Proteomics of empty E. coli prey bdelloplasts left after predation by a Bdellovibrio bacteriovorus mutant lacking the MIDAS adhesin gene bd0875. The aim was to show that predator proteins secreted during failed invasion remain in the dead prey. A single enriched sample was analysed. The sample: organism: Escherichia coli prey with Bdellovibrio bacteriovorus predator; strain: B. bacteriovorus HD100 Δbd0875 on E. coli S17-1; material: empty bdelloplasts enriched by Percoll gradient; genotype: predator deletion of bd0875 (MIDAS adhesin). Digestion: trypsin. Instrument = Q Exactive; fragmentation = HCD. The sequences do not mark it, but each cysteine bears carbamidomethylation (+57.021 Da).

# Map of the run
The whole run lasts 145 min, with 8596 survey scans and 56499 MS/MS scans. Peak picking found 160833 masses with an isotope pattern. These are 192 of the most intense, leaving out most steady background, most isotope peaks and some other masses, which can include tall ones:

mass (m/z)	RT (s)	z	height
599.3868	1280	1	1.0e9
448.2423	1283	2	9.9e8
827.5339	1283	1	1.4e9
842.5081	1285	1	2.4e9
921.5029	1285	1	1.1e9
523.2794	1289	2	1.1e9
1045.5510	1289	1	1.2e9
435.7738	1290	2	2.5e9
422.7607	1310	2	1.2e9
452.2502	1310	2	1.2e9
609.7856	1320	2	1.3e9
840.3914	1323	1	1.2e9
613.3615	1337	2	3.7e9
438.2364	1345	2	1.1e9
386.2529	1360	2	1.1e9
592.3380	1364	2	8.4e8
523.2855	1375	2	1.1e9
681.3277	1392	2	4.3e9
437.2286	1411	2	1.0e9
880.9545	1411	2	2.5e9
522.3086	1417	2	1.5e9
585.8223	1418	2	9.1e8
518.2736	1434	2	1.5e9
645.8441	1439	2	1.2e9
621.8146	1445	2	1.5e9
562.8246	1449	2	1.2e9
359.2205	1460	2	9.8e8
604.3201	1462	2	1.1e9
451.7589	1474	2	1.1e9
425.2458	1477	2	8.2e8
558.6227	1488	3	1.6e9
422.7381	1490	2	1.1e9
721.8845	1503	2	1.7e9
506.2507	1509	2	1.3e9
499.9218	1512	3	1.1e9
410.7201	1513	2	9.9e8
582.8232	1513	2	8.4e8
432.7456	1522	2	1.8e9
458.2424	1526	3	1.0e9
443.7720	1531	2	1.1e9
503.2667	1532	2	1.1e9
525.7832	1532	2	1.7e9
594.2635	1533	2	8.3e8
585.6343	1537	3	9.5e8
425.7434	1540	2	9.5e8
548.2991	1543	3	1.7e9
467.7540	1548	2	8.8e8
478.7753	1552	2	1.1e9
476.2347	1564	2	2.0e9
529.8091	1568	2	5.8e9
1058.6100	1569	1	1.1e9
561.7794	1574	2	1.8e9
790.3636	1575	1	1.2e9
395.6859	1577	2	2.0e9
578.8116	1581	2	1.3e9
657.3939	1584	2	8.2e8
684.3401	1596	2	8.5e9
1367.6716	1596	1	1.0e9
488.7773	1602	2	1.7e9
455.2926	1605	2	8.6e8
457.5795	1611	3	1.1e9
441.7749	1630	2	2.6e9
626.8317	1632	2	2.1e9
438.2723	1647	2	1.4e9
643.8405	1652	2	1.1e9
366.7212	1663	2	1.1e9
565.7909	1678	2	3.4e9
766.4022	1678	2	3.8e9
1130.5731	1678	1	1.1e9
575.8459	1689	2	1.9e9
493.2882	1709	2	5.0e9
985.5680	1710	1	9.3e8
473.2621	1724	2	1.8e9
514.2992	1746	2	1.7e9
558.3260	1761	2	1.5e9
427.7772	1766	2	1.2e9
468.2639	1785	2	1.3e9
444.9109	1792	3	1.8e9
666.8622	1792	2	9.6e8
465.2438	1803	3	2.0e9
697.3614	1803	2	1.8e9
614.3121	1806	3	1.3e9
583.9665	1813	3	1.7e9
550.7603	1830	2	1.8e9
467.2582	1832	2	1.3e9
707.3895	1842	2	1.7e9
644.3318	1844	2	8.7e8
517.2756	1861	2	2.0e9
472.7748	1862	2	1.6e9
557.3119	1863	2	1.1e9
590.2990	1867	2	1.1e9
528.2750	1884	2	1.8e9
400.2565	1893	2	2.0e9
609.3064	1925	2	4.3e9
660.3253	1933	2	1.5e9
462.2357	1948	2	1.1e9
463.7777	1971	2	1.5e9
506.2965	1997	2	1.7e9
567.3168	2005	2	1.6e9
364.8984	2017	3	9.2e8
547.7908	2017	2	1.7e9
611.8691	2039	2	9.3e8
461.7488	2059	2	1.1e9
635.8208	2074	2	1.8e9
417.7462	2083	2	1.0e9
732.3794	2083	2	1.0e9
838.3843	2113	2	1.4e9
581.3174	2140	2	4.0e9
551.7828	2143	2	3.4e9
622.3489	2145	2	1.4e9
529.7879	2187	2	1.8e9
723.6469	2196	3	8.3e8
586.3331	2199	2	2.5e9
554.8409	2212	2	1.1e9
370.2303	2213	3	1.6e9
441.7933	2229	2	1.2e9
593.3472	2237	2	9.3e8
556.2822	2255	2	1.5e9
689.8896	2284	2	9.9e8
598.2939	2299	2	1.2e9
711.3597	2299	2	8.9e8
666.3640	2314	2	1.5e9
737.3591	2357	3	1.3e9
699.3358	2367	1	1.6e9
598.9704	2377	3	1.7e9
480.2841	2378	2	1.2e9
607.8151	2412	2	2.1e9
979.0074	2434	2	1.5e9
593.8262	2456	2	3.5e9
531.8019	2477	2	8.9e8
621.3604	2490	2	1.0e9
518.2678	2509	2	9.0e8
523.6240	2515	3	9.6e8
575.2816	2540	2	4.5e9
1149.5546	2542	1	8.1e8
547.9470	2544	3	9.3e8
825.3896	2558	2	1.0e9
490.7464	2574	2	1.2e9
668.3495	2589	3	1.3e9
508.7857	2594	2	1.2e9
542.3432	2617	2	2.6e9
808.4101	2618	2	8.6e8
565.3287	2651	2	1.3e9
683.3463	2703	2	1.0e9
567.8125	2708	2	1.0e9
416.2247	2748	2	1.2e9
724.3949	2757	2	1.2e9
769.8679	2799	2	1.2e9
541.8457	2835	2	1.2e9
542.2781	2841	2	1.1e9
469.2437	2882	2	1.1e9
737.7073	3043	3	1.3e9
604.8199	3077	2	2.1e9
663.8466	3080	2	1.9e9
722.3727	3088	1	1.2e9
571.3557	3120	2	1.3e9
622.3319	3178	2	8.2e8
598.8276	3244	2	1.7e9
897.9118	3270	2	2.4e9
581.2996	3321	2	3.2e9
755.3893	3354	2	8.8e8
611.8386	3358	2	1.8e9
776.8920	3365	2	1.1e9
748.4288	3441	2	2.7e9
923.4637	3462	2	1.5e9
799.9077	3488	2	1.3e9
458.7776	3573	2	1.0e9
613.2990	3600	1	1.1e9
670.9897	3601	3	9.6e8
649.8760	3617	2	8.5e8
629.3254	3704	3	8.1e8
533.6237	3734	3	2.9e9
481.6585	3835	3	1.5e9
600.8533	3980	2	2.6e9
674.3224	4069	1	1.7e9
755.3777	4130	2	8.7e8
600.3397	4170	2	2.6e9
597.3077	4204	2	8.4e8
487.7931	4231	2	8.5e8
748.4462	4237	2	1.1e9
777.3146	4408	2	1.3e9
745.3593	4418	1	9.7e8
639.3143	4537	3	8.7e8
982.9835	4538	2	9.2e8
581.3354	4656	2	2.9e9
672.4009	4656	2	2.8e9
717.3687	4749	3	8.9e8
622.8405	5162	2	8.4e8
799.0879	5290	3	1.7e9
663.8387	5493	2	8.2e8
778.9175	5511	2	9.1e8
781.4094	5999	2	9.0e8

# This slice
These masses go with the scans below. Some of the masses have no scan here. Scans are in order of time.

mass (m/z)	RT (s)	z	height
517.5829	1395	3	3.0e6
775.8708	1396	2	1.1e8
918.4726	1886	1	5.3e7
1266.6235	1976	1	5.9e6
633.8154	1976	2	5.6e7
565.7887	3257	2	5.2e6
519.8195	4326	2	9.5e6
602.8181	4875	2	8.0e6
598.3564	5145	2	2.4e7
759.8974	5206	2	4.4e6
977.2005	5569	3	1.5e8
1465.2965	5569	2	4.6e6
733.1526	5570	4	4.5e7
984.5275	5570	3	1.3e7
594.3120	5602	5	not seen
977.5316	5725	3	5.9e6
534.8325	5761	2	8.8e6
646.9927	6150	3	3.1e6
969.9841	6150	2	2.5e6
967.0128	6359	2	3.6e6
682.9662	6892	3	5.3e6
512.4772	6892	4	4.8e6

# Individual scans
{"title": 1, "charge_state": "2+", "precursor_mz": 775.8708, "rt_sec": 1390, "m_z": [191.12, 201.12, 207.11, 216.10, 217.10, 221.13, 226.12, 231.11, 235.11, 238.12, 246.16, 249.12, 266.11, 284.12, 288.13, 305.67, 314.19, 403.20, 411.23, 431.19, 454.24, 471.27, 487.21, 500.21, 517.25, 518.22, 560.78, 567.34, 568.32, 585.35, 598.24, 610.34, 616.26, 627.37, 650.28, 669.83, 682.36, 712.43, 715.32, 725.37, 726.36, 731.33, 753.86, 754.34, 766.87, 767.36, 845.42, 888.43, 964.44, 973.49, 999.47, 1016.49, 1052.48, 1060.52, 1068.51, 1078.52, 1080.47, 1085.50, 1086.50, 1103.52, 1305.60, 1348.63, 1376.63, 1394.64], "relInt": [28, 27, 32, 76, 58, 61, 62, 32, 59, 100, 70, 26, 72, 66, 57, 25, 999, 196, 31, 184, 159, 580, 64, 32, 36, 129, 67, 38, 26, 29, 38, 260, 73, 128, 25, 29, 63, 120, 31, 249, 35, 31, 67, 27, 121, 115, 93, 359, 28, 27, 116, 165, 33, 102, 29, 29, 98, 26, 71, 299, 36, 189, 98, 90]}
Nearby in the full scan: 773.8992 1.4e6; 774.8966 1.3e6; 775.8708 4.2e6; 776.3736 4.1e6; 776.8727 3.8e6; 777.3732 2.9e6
ID: (pyro)-QTAFSQYDRPQAR (near certain)
Fragment matches: 207.11 -> int FS-CO, 216.10 -> int SQ, 217.10 -> int FS-H2O, 226.12 -> int PQ, 235.11 -> int FS, 246.16 -> y2, 266.11 -> b3-H2O, 284.12 -> b3, 403.20 -> a4, 431.19 -> b4, 454.24 -> y4-NH3, 471.27 -> y4, 500.21 -> b5-H2O, 518.22 -> b5, 560.78 -> y9++, 610.34 -> y5-NH3, 627.37 -> y5, 669.83 -> y11++, 725.37 -> y6-NH3, 766.87 -> precursor-H2O++, 767.36 -> precursor-NH3++, 888.43 -> y7-NH3, 1016.49 -> y8-NH3, 1052.48 -> a9, 1080.47 -> b9, 1103.52 -> y9-NH3, 1305.60 -> b11, 1348.63 -> a12, 1376.63 -> b12

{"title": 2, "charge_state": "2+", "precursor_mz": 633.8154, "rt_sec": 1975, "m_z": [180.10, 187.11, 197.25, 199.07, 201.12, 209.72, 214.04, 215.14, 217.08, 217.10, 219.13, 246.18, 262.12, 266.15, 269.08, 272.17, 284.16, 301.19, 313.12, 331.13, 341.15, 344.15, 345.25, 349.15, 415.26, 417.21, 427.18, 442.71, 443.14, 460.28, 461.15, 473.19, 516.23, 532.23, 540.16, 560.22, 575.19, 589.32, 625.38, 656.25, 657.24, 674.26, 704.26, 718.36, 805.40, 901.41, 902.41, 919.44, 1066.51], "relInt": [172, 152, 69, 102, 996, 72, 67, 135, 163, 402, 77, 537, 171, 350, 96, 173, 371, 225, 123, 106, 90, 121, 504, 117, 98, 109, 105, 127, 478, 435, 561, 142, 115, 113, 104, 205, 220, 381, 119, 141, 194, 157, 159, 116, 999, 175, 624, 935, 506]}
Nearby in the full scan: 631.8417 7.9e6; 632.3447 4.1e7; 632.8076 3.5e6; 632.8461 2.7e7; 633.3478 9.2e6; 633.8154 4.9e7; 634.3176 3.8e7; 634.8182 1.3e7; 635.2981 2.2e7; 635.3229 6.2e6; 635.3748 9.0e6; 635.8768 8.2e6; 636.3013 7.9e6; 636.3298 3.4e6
ID: SLFNSEEDVVK (near certain)
Fragment matches: 199.07 -> int SE-H2O, 201.12 -> b2, 217.08 -> int SE, 246.18 -> y2, 262.12 -> int FN, 313.12 -> int NSE-H2O, 331.13 -> int NSE, 345.25 -> y3, 349.15 -> int FNS, 460.28 -> y4, 461.15 -> int SEED, 473.19 -> int EEDV, 589.32 -> y5, 718.36 -> y6, 805.40 -> y7, 902.41 -> y8-NH3, 919.44 -> y8, 1066.51 -> y9

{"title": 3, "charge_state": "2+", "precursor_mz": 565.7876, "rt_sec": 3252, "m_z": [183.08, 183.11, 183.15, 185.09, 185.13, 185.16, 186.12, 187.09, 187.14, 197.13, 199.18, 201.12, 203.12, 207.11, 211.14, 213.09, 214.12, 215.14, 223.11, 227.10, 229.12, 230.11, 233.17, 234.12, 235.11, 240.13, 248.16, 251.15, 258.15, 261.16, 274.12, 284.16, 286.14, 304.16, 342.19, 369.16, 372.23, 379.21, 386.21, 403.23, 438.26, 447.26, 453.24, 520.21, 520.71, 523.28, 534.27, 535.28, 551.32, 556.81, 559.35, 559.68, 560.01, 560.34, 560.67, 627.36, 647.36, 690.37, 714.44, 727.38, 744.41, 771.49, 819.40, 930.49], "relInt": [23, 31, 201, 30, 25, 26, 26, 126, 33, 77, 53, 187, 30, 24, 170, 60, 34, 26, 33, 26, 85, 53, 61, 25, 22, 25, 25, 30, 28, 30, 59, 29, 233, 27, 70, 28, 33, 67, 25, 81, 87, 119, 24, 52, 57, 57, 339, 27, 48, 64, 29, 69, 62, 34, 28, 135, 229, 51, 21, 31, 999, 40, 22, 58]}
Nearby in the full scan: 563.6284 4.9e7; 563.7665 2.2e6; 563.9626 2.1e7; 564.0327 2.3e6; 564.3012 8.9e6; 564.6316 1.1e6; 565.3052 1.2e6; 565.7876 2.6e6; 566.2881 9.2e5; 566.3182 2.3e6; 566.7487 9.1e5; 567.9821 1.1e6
ID: EAWPLMVER (near certain)
Fragment matches: 183.08 -> b2-H2O, 304.16 -> y2, 342.19 -> int PLM, 369.16 -> b3-H2O, 386.21 -> y3-NH3, 403.23 -> y3, 534.27 -> y4, 647.36 -> y5, 727.38 -> y6-NH3, 744.41 -> y6, 930.49 -> y7

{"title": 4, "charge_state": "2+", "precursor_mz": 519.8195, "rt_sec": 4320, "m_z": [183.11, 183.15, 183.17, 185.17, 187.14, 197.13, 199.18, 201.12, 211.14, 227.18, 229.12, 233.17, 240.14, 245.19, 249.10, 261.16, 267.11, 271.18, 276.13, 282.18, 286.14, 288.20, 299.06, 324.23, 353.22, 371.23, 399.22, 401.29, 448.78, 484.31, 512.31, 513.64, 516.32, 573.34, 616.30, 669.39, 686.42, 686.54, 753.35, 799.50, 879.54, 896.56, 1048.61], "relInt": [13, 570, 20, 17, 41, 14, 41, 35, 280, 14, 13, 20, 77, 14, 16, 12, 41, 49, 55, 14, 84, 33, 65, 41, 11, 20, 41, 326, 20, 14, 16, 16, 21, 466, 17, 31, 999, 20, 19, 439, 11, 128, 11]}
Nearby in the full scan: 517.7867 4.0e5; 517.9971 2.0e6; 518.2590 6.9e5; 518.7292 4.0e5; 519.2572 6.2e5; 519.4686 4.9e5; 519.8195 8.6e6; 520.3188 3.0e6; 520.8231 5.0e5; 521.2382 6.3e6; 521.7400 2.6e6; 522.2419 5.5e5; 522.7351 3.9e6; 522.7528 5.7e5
ID: AAPLLGDLLR (near certain)
Fragment matches: 183.15 -> int PL-CO, 199.18 -> int LL-CO, 201.12 -> int DL-CO, 211.14 -> int PL, 227.18 -> int LL, 229.12 -> int DL, 240.14 -> b3, 271.18 -> y2-NH3, 282.18 -> int APL, 286.14 -> int LGD, 288.20 -> y2, 324.23 -> int PLL, 353.22 -> b4, 399.22 -> int LLGD, 401.29 -> y3, 448.78 -> y8++, 516.32 -> y4, 573.34 -> y5, 669.39 -> y6-NH3, 686.42 -> y6, 799.50 -> y7, 879.54 -> y8-NH3, 896.56 -> y8

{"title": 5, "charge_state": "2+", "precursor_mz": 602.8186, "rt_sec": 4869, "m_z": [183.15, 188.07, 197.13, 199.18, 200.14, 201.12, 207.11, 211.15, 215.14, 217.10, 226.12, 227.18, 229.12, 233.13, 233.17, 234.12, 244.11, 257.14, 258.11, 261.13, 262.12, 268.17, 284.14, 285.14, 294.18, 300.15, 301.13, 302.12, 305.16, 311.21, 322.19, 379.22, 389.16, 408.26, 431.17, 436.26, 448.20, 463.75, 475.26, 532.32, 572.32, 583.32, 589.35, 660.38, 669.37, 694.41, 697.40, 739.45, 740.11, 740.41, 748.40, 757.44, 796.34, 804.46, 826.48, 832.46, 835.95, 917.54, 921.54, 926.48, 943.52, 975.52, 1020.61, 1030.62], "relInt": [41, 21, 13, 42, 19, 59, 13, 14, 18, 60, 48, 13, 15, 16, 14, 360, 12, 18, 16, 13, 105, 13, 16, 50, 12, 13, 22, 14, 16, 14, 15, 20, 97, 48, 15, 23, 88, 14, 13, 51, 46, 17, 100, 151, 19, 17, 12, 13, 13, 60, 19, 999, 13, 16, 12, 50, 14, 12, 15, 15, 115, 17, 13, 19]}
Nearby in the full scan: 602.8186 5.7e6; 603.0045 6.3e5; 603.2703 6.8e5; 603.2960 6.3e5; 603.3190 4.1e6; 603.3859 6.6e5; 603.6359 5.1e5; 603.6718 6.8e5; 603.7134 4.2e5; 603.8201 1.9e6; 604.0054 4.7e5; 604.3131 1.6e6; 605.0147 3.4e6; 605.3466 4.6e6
ID: NFWPAGPIFR (near certain)
Fragment matches: 183.15 -> int PI-CO, 211.15 -> int PI, 226.12 -> int PAG, 234.12 -> a2, 244.11 -> b2-H2O, 262.12 -> b2, 284.14 -> int WP, 305.16 -> y2-NH3, 322.19 -> y2, 379.22 -> y7++, 431.17 -> b3-NH3, 436.26 -> int PAGPI, 448.20 -> b3, 463.75 -> y8-NH3++, 532.32 -> y4, 572.32 -> y5-NH3, 583.32 -> int PAGPIF, 589.35 -> y5, 660.38 -> y6, 740.41 -> y7-NH3, 757.44 -> y7, 926.48 -> y8-NH3, 943.52 -> y8

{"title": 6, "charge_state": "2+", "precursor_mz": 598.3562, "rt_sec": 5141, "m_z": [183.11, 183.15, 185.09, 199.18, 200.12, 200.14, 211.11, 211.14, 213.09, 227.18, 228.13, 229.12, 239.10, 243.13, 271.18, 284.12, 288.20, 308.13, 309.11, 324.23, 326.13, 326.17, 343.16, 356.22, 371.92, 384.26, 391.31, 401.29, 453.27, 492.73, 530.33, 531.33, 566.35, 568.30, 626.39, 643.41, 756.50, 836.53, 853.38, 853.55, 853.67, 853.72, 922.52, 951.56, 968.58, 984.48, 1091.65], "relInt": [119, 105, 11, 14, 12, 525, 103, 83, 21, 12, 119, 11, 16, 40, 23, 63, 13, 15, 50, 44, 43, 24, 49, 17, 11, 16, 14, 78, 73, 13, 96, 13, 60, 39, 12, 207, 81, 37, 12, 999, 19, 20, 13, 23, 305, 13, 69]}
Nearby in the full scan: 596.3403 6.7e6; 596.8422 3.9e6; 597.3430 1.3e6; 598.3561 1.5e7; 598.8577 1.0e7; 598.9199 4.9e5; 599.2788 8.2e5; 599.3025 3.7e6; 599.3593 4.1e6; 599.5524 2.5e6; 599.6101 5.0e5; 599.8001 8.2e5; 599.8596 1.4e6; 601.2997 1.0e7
ID: NIDPIIELIR (near certain)
Fragment matches: 183.15 -> int PI-CO, 185.09 -> int DP-CO, 199.18 -> int II-CO, 200.14 -> a2, 211.11 -> b2-NH3, 211.14 -> int PI, 213.09 -> int DP, 227.18 -> int II, 228.13 -> b2, 229.12 -> int ID, 243.13 -> int IE, 271.18 -> y2-NH3, 288.20 -> y2, 324.23 -> int PII, 326.13 -> b3-NH3, 326.17 -> int IDP, 343.16 -> b3, 356.22 -> int IIE, 384.26 -> y3-NH3, 401.29 -> y3, 453.27 -> int PIIE, 530.33 -> y4, 566.35 -> int PIIEL, 626.39 -> y5-NH3, 643.41 -> y5, 756.50 -> y6, 836.53 -> y7-NH3, 853.55 -> y7, 951.56 -> y8-NH3, 968.58 -> y8

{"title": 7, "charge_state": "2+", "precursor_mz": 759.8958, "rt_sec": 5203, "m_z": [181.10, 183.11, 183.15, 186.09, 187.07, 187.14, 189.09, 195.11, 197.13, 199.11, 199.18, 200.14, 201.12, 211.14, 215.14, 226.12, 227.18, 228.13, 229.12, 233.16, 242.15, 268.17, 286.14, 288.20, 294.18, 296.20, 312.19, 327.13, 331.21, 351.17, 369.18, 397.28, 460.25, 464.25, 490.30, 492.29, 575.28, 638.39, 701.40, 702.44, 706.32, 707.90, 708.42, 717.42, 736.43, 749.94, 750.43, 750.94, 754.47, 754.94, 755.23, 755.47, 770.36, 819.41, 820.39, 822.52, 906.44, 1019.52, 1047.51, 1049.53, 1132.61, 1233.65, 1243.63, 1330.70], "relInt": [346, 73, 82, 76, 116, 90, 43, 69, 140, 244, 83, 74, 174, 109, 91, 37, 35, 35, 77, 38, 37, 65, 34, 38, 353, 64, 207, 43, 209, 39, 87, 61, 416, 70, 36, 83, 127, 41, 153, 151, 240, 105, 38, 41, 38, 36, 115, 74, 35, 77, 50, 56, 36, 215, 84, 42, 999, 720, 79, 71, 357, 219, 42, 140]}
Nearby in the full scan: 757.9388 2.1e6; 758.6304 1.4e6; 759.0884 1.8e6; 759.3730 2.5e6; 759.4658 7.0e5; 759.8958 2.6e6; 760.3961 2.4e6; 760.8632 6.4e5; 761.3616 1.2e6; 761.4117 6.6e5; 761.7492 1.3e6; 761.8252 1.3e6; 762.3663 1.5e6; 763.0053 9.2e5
ID: STPTLLSLMDEGVR (near certain)
Fragment matches: 181.10 -> int TP-H2O, 183.11 -> int LS-H2O, 187.07 -> int EG, 187.14 -> int TL-CO, 189.09 -> b2, 197.13 -> int TL-H2O, 199.11 -> int TP, 199.18 -> int LL-CO, 201.12 -> int LS, 215.14 -> int TL, 227.18 -> int LL, 286.14 -> b3, 294.18 -> int PTL-H2O, 312.19 -> int PTL, 331.21 -> y3, 369.18 -> b4-H2O, 460.25 -> y4, 575.28 -> y5, 706.32 -> y6, 819.41 -> y7, 906.44 -> y8, 1019.52 -> y9, 1132.61 -> y10, 1233.65 -> y11, 1330.70 -> y12

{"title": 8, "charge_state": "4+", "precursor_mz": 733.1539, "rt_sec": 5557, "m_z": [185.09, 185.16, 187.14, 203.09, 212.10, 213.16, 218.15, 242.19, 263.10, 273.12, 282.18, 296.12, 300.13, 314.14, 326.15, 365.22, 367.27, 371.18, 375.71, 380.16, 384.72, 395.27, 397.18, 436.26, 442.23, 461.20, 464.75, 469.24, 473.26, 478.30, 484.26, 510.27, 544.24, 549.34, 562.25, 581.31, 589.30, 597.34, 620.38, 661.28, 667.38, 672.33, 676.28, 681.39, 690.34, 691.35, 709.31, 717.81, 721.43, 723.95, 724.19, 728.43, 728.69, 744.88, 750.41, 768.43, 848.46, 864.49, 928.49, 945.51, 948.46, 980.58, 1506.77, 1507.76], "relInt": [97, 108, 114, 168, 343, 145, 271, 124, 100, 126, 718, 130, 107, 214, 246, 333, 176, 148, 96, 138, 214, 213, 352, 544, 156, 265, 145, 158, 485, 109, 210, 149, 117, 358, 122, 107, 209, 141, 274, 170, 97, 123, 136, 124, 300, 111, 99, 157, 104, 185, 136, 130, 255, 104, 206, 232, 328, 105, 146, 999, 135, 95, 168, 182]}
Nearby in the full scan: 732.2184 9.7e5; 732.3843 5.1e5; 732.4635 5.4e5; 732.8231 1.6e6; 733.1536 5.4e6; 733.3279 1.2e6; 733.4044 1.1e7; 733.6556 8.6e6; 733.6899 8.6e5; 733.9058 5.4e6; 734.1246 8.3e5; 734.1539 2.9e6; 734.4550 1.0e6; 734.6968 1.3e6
ID: MAPALLTGNTIVIKPSEFTPNNAIAFAK (very likely)
Fragment matches: 203.09 -> b2, 218.15 -> y2, 273.12 -> int TGN, 282.18 -> int PAL, 296.12 -> int PSE-H2O, 300.13 -> b3, 314.14 -> int PSE, 326.15 -> int PNN, 365.22 -> y3, 371.18 -> b4, 395.27 -> int PALL, 397.18 -> int PNNA, 436.26 -> y4, 442.23 -> int KPSE, 461.20 -> int PSEF, 464.75 -> y9-NH3++, 473.26 -> y9++, 484.26 -> b5, 510.27 -> int PNNAI, 549.34 -> y5, 562.25 -> int PSEFT, 597.34 -> b6, 620.38 -> y6, 744.88 -> y14-H2O++, 848.46 -> y8, 928.49 -> y9-NH3, 945.51 -> y9, 1506.77 -> y14, 1507.76 -> y14 isotope

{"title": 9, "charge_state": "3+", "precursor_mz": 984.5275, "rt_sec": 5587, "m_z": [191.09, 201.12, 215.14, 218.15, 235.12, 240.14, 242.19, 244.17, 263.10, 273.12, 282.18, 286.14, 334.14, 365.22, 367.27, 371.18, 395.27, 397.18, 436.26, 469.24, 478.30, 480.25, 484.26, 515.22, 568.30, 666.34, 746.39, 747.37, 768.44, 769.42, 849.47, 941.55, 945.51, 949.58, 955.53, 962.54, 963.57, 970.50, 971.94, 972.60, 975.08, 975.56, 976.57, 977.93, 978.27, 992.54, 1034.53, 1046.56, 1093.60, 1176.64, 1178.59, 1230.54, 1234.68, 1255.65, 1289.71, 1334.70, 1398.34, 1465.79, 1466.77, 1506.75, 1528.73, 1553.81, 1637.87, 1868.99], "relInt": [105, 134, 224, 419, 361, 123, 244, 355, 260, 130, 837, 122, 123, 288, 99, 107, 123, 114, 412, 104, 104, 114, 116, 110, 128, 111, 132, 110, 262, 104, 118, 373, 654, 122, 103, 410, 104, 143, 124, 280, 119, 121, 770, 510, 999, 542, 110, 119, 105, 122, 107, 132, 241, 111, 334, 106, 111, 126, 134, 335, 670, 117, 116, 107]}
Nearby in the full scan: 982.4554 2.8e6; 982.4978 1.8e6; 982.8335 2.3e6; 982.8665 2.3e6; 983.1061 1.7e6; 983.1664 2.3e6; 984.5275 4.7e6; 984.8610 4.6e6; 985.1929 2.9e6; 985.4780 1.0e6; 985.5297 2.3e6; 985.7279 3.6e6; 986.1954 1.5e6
ID: MAPALLTGNTIVIKPSEFTPNNAIAFAK plus a sodium ion in place of a proton (+21.982 Da), site not determined (toss-up)
Fragment matches: 201.12 -> y2-NH3, 218.15 -> y2, 240.14 -> int APA, 273.12 -> int TGN, 282.18 -> int PAL, 365.22 -> y3, 371.18 -> b4, 395.27 -> int PALL, 397.18 -> int PNNA, 436.26 -> y4, 484.26 -> b5, 945.51 -> y9, 970.50 -> b10, 1046.56 -> y10, 1528.73 -> y14, 1868.99 -> y17

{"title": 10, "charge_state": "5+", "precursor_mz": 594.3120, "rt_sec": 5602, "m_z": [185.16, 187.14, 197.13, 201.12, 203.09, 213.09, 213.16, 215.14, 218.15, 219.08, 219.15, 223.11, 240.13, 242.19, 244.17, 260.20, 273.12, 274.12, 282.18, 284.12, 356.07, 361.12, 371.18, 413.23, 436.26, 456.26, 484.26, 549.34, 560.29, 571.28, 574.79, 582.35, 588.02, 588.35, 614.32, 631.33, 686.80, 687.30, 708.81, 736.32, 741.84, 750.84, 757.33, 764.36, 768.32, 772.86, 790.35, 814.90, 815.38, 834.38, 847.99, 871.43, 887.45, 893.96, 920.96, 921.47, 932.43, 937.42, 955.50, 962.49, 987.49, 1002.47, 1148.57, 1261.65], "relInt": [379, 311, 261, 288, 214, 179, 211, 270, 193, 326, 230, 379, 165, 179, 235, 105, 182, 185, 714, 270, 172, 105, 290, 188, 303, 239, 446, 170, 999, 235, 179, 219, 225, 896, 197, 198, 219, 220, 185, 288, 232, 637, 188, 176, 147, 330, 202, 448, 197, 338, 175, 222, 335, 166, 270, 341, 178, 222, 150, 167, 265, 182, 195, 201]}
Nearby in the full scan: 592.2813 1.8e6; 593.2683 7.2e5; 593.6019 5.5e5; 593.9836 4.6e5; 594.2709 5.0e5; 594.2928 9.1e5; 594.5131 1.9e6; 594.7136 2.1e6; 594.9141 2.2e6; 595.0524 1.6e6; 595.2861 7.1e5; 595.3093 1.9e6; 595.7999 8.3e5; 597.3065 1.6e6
ID: MAPALLTGNTIVIKPSEFTPNNAIAFAK + a calcium ion in place of two protons (+37.947 Da) (site open) (toss-up)
Fragment matches: 201.12 -> y2-NH3, 203.09 -> b2, 218.15 -> y2, 371.18 -> b4, 436.26 -> y4, 456.26 -> a5, 484.26 -> b5, 549.34 -> y5, 764.36 -> y14-NH3++, 772.86 -> y14++

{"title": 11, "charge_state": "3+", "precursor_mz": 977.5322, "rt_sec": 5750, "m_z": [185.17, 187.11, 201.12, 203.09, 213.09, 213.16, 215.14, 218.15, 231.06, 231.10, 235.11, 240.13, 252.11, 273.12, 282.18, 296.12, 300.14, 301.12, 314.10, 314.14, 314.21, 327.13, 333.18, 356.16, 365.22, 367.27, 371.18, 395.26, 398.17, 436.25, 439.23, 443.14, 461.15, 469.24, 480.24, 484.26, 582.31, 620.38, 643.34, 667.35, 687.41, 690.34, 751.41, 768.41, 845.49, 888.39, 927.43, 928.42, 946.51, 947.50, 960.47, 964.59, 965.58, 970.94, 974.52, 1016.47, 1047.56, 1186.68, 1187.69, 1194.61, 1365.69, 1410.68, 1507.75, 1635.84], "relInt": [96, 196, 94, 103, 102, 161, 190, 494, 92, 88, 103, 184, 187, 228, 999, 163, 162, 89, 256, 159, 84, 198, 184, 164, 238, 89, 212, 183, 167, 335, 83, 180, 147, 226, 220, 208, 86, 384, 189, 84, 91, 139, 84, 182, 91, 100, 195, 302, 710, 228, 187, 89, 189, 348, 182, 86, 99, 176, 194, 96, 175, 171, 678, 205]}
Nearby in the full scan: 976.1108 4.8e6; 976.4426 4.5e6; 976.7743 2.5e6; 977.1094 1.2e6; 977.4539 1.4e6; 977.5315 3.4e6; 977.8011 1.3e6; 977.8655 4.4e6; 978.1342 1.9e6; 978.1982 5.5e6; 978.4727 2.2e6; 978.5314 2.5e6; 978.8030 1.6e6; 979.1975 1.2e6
Against scan 8, the neutral mass is about 0.99 Da heavier. The peaks in common include that scan's b2, b3, b4, b5, y2, y3, y4 and y6. Shifted by that mass: that scan's y9 to 946.51, y14 to 1507.75.
ID: MAPALLTGNTIVIKPSEFTPNN(deam)AIAFAK (likely) or MAPALLTGNTIVIKPSEFTPN(deam)NAIAFAK (long shot)
Fragment matches for the first candidate: 201.12 -> y2-NH3, 203.09 -> b2, 218.15 -> y2, 240.13 -> int APA, 273.12 -> int TGN, 282.18 -> int PAL, 296.12 -> int PSE-H2O, 300.14 -> b3, 301.12 -> int NN(deam)A, 314.14 -> int PSE, 314.21 -> int TIV, 327.13 -> int PNN(deam), 365.22 -> y3, 371.18 -> b4, 395.26 -> int PALL, 398.17 -> int PNN(deam)A, 436.25 -> y4, 484.26 -> b5, 620.38 -> y6, 946.51 -> y9, 1047.56 -> y10, 1194.61 -> y11, 1410.68 -> y13, 1507.75 -> y14, 1635.84 -> y15

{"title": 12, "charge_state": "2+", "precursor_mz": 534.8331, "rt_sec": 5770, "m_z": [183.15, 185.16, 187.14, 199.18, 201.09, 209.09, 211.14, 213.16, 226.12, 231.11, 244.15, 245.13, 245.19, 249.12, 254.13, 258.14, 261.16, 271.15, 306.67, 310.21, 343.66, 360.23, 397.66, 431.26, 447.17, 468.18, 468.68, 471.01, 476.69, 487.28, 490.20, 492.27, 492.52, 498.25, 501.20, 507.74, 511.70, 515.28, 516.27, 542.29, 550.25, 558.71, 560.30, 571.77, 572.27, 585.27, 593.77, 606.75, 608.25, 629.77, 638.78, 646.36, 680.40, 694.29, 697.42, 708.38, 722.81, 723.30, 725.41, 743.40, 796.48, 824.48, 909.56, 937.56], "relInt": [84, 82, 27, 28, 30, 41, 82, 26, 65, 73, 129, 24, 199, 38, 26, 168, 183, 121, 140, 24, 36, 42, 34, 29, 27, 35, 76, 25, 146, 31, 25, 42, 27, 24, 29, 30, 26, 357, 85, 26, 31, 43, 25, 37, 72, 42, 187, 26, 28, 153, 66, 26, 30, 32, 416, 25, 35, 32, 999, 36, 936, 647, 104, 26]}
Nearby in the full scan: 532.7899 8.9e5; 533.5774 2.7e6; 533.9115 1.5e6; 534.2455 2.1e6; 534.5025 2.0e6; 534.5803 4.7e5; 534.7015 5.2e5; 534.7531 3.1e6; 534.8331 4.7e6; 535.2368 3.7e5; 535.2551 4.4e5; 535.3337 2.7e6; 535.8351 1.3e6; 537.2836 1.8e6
ID: RNPFPLVLL (near certain)
Fragment matches: 183.15 -> int PL-CO, 185.16 -> int LV-CO, 211.14 -> int PL, 213.16 -> int LV, 245.19 -> y2, 254.13 -> b2-NH3, 258.14 -> b4++, 271.15 -> b2, 306.67 -> b5++, 310.21 -> int PLV, 487.28 -> a4, 498.25 -> b4-NH3, 515.28 -> b4, 697.42 -> a6, 708.38 -> b6-NH3, 725.41 -> b6, 796.48 -> a7, 824.48 -> b7, 909.56 -> a8, 937.56 -> b8

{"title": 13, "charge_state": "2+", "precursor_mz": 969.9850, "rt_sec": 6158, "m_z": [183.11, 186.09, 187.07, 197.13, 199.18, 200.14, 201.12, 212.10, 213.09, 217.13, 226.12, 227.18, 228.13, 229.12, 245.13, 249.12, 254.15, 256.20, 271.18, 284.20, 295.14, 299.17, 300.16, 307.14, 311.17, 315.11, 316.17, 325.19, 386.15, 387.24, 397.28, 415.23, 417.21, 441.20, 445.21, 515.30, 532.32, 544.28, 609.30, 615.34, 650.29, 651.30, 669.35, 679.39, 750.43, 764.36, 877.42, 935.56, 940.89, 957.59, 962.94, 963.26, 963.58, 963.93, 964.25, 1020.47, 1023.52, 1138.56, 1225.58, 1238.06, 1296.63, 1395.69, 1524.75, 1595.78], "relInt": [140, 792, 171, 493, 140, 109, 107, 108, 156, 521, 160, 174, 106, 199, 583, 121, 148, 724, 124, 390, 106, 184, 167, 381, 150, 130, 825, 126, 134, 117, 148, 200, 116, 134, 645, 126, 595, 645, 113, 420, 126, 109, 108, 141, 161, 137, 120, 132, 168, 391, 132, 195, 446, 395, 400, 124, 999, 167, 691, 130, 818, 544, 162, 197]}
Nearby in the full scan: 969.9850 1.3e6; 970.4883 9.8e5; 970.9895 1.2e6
ID: VPFAEVASDGSEAFPFLR (near certain)
Fragment matches: 197.13 -> b2, 271.18 -> y2-NH3, 300.16 -> int AEV, 316.17 -> int PFA, 387.24 -> a4, 415.23 -> b4, 445.21 -> int PFAE, 515.30 -> y4-NH3, 532.32 -> y4, 544.28 -> b5, 679.39 -> y5, 750.43 -> y6, 1023.52 -> y9, 1138.56 -> y10, 1225.58 -> y11, 1296.63 -> y12, 1395.69 -> y13, 1524.75 -> y14, 1595.78 -> y15

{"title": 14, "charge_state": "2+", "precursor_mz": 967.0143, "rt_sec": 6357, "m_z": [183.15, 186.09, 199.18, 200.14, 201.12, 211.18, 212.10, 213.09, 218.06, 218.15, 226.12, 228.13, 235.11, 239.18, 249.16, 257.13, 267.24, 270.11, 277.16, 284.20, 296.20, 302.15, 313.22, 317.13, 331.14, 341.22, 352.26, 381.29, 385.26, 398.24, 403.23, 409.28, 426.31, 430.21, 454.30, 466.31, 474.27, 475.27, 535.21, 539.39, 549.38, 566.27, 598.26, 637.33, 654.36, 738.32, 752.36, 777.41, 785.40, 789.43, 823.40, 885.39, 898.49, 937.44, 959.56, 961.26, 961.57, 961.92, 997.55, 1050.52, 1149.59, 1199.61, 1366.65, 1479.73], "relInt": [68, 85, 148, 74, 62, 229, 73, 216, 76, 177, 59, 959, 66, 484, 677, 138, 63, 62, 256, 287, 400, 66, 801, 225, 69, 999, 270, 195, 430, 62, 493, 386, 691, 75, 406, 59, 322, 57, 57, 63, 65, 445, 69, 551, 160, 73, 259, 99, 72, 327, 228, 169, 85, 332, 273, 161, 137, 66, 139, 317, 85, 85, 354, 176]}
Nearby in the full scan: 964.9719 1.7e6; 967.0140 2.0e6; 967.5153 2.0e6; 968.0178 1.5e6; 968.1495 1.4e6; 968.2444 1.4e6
ID: GLGLLIGCVLNADYAGQAK (near certain)
Fragment matches: 200.14 -> a3, 201.12 -> y2-NH3, 218.15 -> y2, 228.13 -> b3, 257.13 -> int AGQ, 284.20 -> int LGL, 313.22 -> a4, 317.13 -> int GCV, 331.14 -> int IGC, 341.22 -> b4, 398.24 -> int VLNA, 403.23 -> y4, 426.31 -> a5, 430.21 -> int IGCV, 454.30 -> b5, 474.27 -> y5, 549.38 -> b6-H2O, 637.33 -> y6, 752.36 -> y7, 823.40 -> y8, 937.44 -> y9, 1050.52 -> y10, 1149.59 -> y11, 1366.65 -> y13, 1479.73 -> y14

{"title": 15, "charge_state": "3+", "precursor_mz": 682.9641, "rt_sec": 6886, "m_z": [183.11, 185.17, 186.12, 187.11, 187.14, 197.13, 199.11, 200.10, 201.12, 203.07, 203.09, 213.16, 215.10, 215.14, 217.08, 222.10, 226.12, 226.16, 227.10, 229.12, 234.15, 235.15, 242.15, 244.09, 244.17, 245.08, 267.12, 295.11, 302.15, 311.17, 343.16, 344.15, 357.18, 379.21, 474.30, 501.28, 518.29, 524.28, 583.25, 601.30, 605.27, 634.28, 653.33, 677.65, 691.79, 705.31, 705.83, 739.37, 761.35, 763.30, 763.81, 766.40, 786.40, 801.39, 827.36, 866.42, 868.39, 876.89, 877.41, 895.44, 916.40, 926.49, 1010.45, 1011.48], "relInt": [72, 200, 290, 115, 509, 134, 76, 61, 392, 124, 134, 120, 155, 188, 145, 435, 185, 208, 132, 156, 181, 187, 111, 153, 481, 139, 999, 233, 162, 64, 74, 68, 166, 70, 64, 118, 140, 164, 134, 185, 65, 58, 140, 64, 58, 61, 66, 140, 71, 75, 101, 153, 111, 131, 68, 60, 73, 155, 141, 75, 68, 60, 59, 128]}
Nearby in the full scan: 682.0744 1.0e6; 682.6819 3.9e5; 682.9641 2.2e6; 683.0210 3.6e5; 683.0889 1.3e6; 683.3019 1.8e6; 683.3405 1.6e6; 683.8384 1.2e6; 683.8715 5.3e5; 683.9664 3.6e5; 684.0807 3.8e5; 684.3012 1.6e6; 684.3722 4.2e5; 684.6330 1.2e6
ID: unknown

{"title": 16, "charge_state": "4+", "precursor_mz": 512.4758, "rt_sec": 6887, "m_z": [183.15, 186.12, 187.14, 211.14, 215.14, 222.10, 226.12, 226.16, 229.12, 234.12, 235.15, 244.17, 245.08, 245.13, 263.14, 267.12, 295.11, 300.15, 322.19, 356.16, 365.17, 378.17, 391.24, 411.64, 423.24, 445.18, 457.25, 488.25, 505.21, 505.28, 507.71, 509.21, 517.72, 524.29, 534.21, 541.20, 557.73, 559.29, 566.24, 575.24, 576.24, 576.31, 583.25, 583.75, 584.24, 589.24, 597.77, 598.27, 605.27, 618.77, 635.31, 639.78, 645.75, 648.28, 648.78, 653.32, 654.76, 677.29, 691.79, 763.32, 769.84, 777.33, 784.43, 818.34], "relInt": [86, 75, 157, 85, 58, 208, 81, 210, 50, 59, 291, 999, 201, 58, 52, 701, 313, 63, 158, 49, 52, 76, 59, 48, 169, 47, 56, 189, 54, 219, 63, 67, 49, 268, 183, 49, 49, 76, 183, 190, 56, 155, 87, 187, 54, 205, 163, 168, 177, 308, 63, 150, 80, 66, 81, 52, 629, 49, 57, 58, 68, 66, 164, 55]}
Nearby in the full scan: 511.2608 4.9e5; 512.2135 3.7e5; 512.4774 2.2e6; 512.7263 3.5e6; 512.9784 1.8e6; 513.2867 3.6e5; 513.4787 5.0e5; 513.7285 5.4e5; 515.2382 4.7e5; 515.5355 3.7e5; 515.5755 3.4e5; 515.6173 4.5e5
ID: MYVDEIFSGLDYANFPK and a calcium ion in place of two protons (+37.947 Da), position not fixed by the fragments (very likely)
Fragment matches: 226.16 -> y2-H2O, 244.17 -> y2, 267.12 -> a2, 295.11 -> b2, 378.17 -> int YVD, 391.24 -> y3, 488.25 -> y4-NH3, 505.28 -> y4, 509.21 -> b4, 559.29 -> y5-NH3, 566.24 -> y10-H2O++, 575.24 -> y10++, 576.31 -> y5, 639.78 -> y11-H2O++, 648.78 -> y11++, 769.84 -> y13++, 818.34 -> y14-H2O++

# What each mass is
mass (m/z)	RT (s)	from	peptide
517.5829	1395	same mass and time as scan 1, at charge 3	(pyro)-QTAFSQYDRPQAR
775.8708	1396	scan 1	(pyro)-QTAFSQYDRPQAR
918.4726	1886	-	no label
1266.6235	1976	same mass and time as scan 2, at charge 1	SLFNSEEDVVK
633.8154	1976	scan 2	SLFNSEEDVVK
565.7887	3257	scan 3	EAWPLMVER
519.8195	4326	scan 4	AAPLLGDLLR
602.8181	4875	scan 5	NFWPAGPIFR
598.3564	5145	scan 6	NIDPIIELIR
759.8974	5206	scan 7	STPTLLSLMDEGVR
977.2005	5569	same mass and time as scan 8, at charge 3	MAPALLTGNTIVIKPSEFTPNNAIAFAK
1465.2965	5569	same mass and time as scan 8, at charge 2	MAPALLTGNTIVIKPSEFTPNNAIAFAK
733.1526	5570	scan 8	MAPALLTGNTIVIKPSEFTPNNAIAFAK
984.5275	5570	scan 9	MAPALLTGNTIVIKPSEFTPNNAIAFAK plus a sodium ion in place of a proton (+21.982 Da), site not determined (only a guess)
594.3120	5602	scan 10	MAPALLTGNTIVIKPSEFTPNNAIAFAK + a calcium ion in place of two protons (+37.947 Da) (site open) (only a guess)
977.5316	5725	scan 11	MAPALLTGNTIVIKPSEFTPNN(deam)AIAFAK (site uncertain)
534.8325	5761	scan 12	RNPFPLVLL
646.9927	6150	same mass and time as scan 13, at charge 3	VPFAEVASDGSEAFPFLR
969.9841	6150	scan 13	VPFAEVASDGSEAFPFLR
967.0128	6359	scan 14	GLGLLIGCVLNADYAGQAK
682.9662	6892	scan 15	no label
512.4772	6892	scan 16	MYVDEIFSGLDYANFPK + a calcium ion in place of two protons (+37.947 Da) (site open)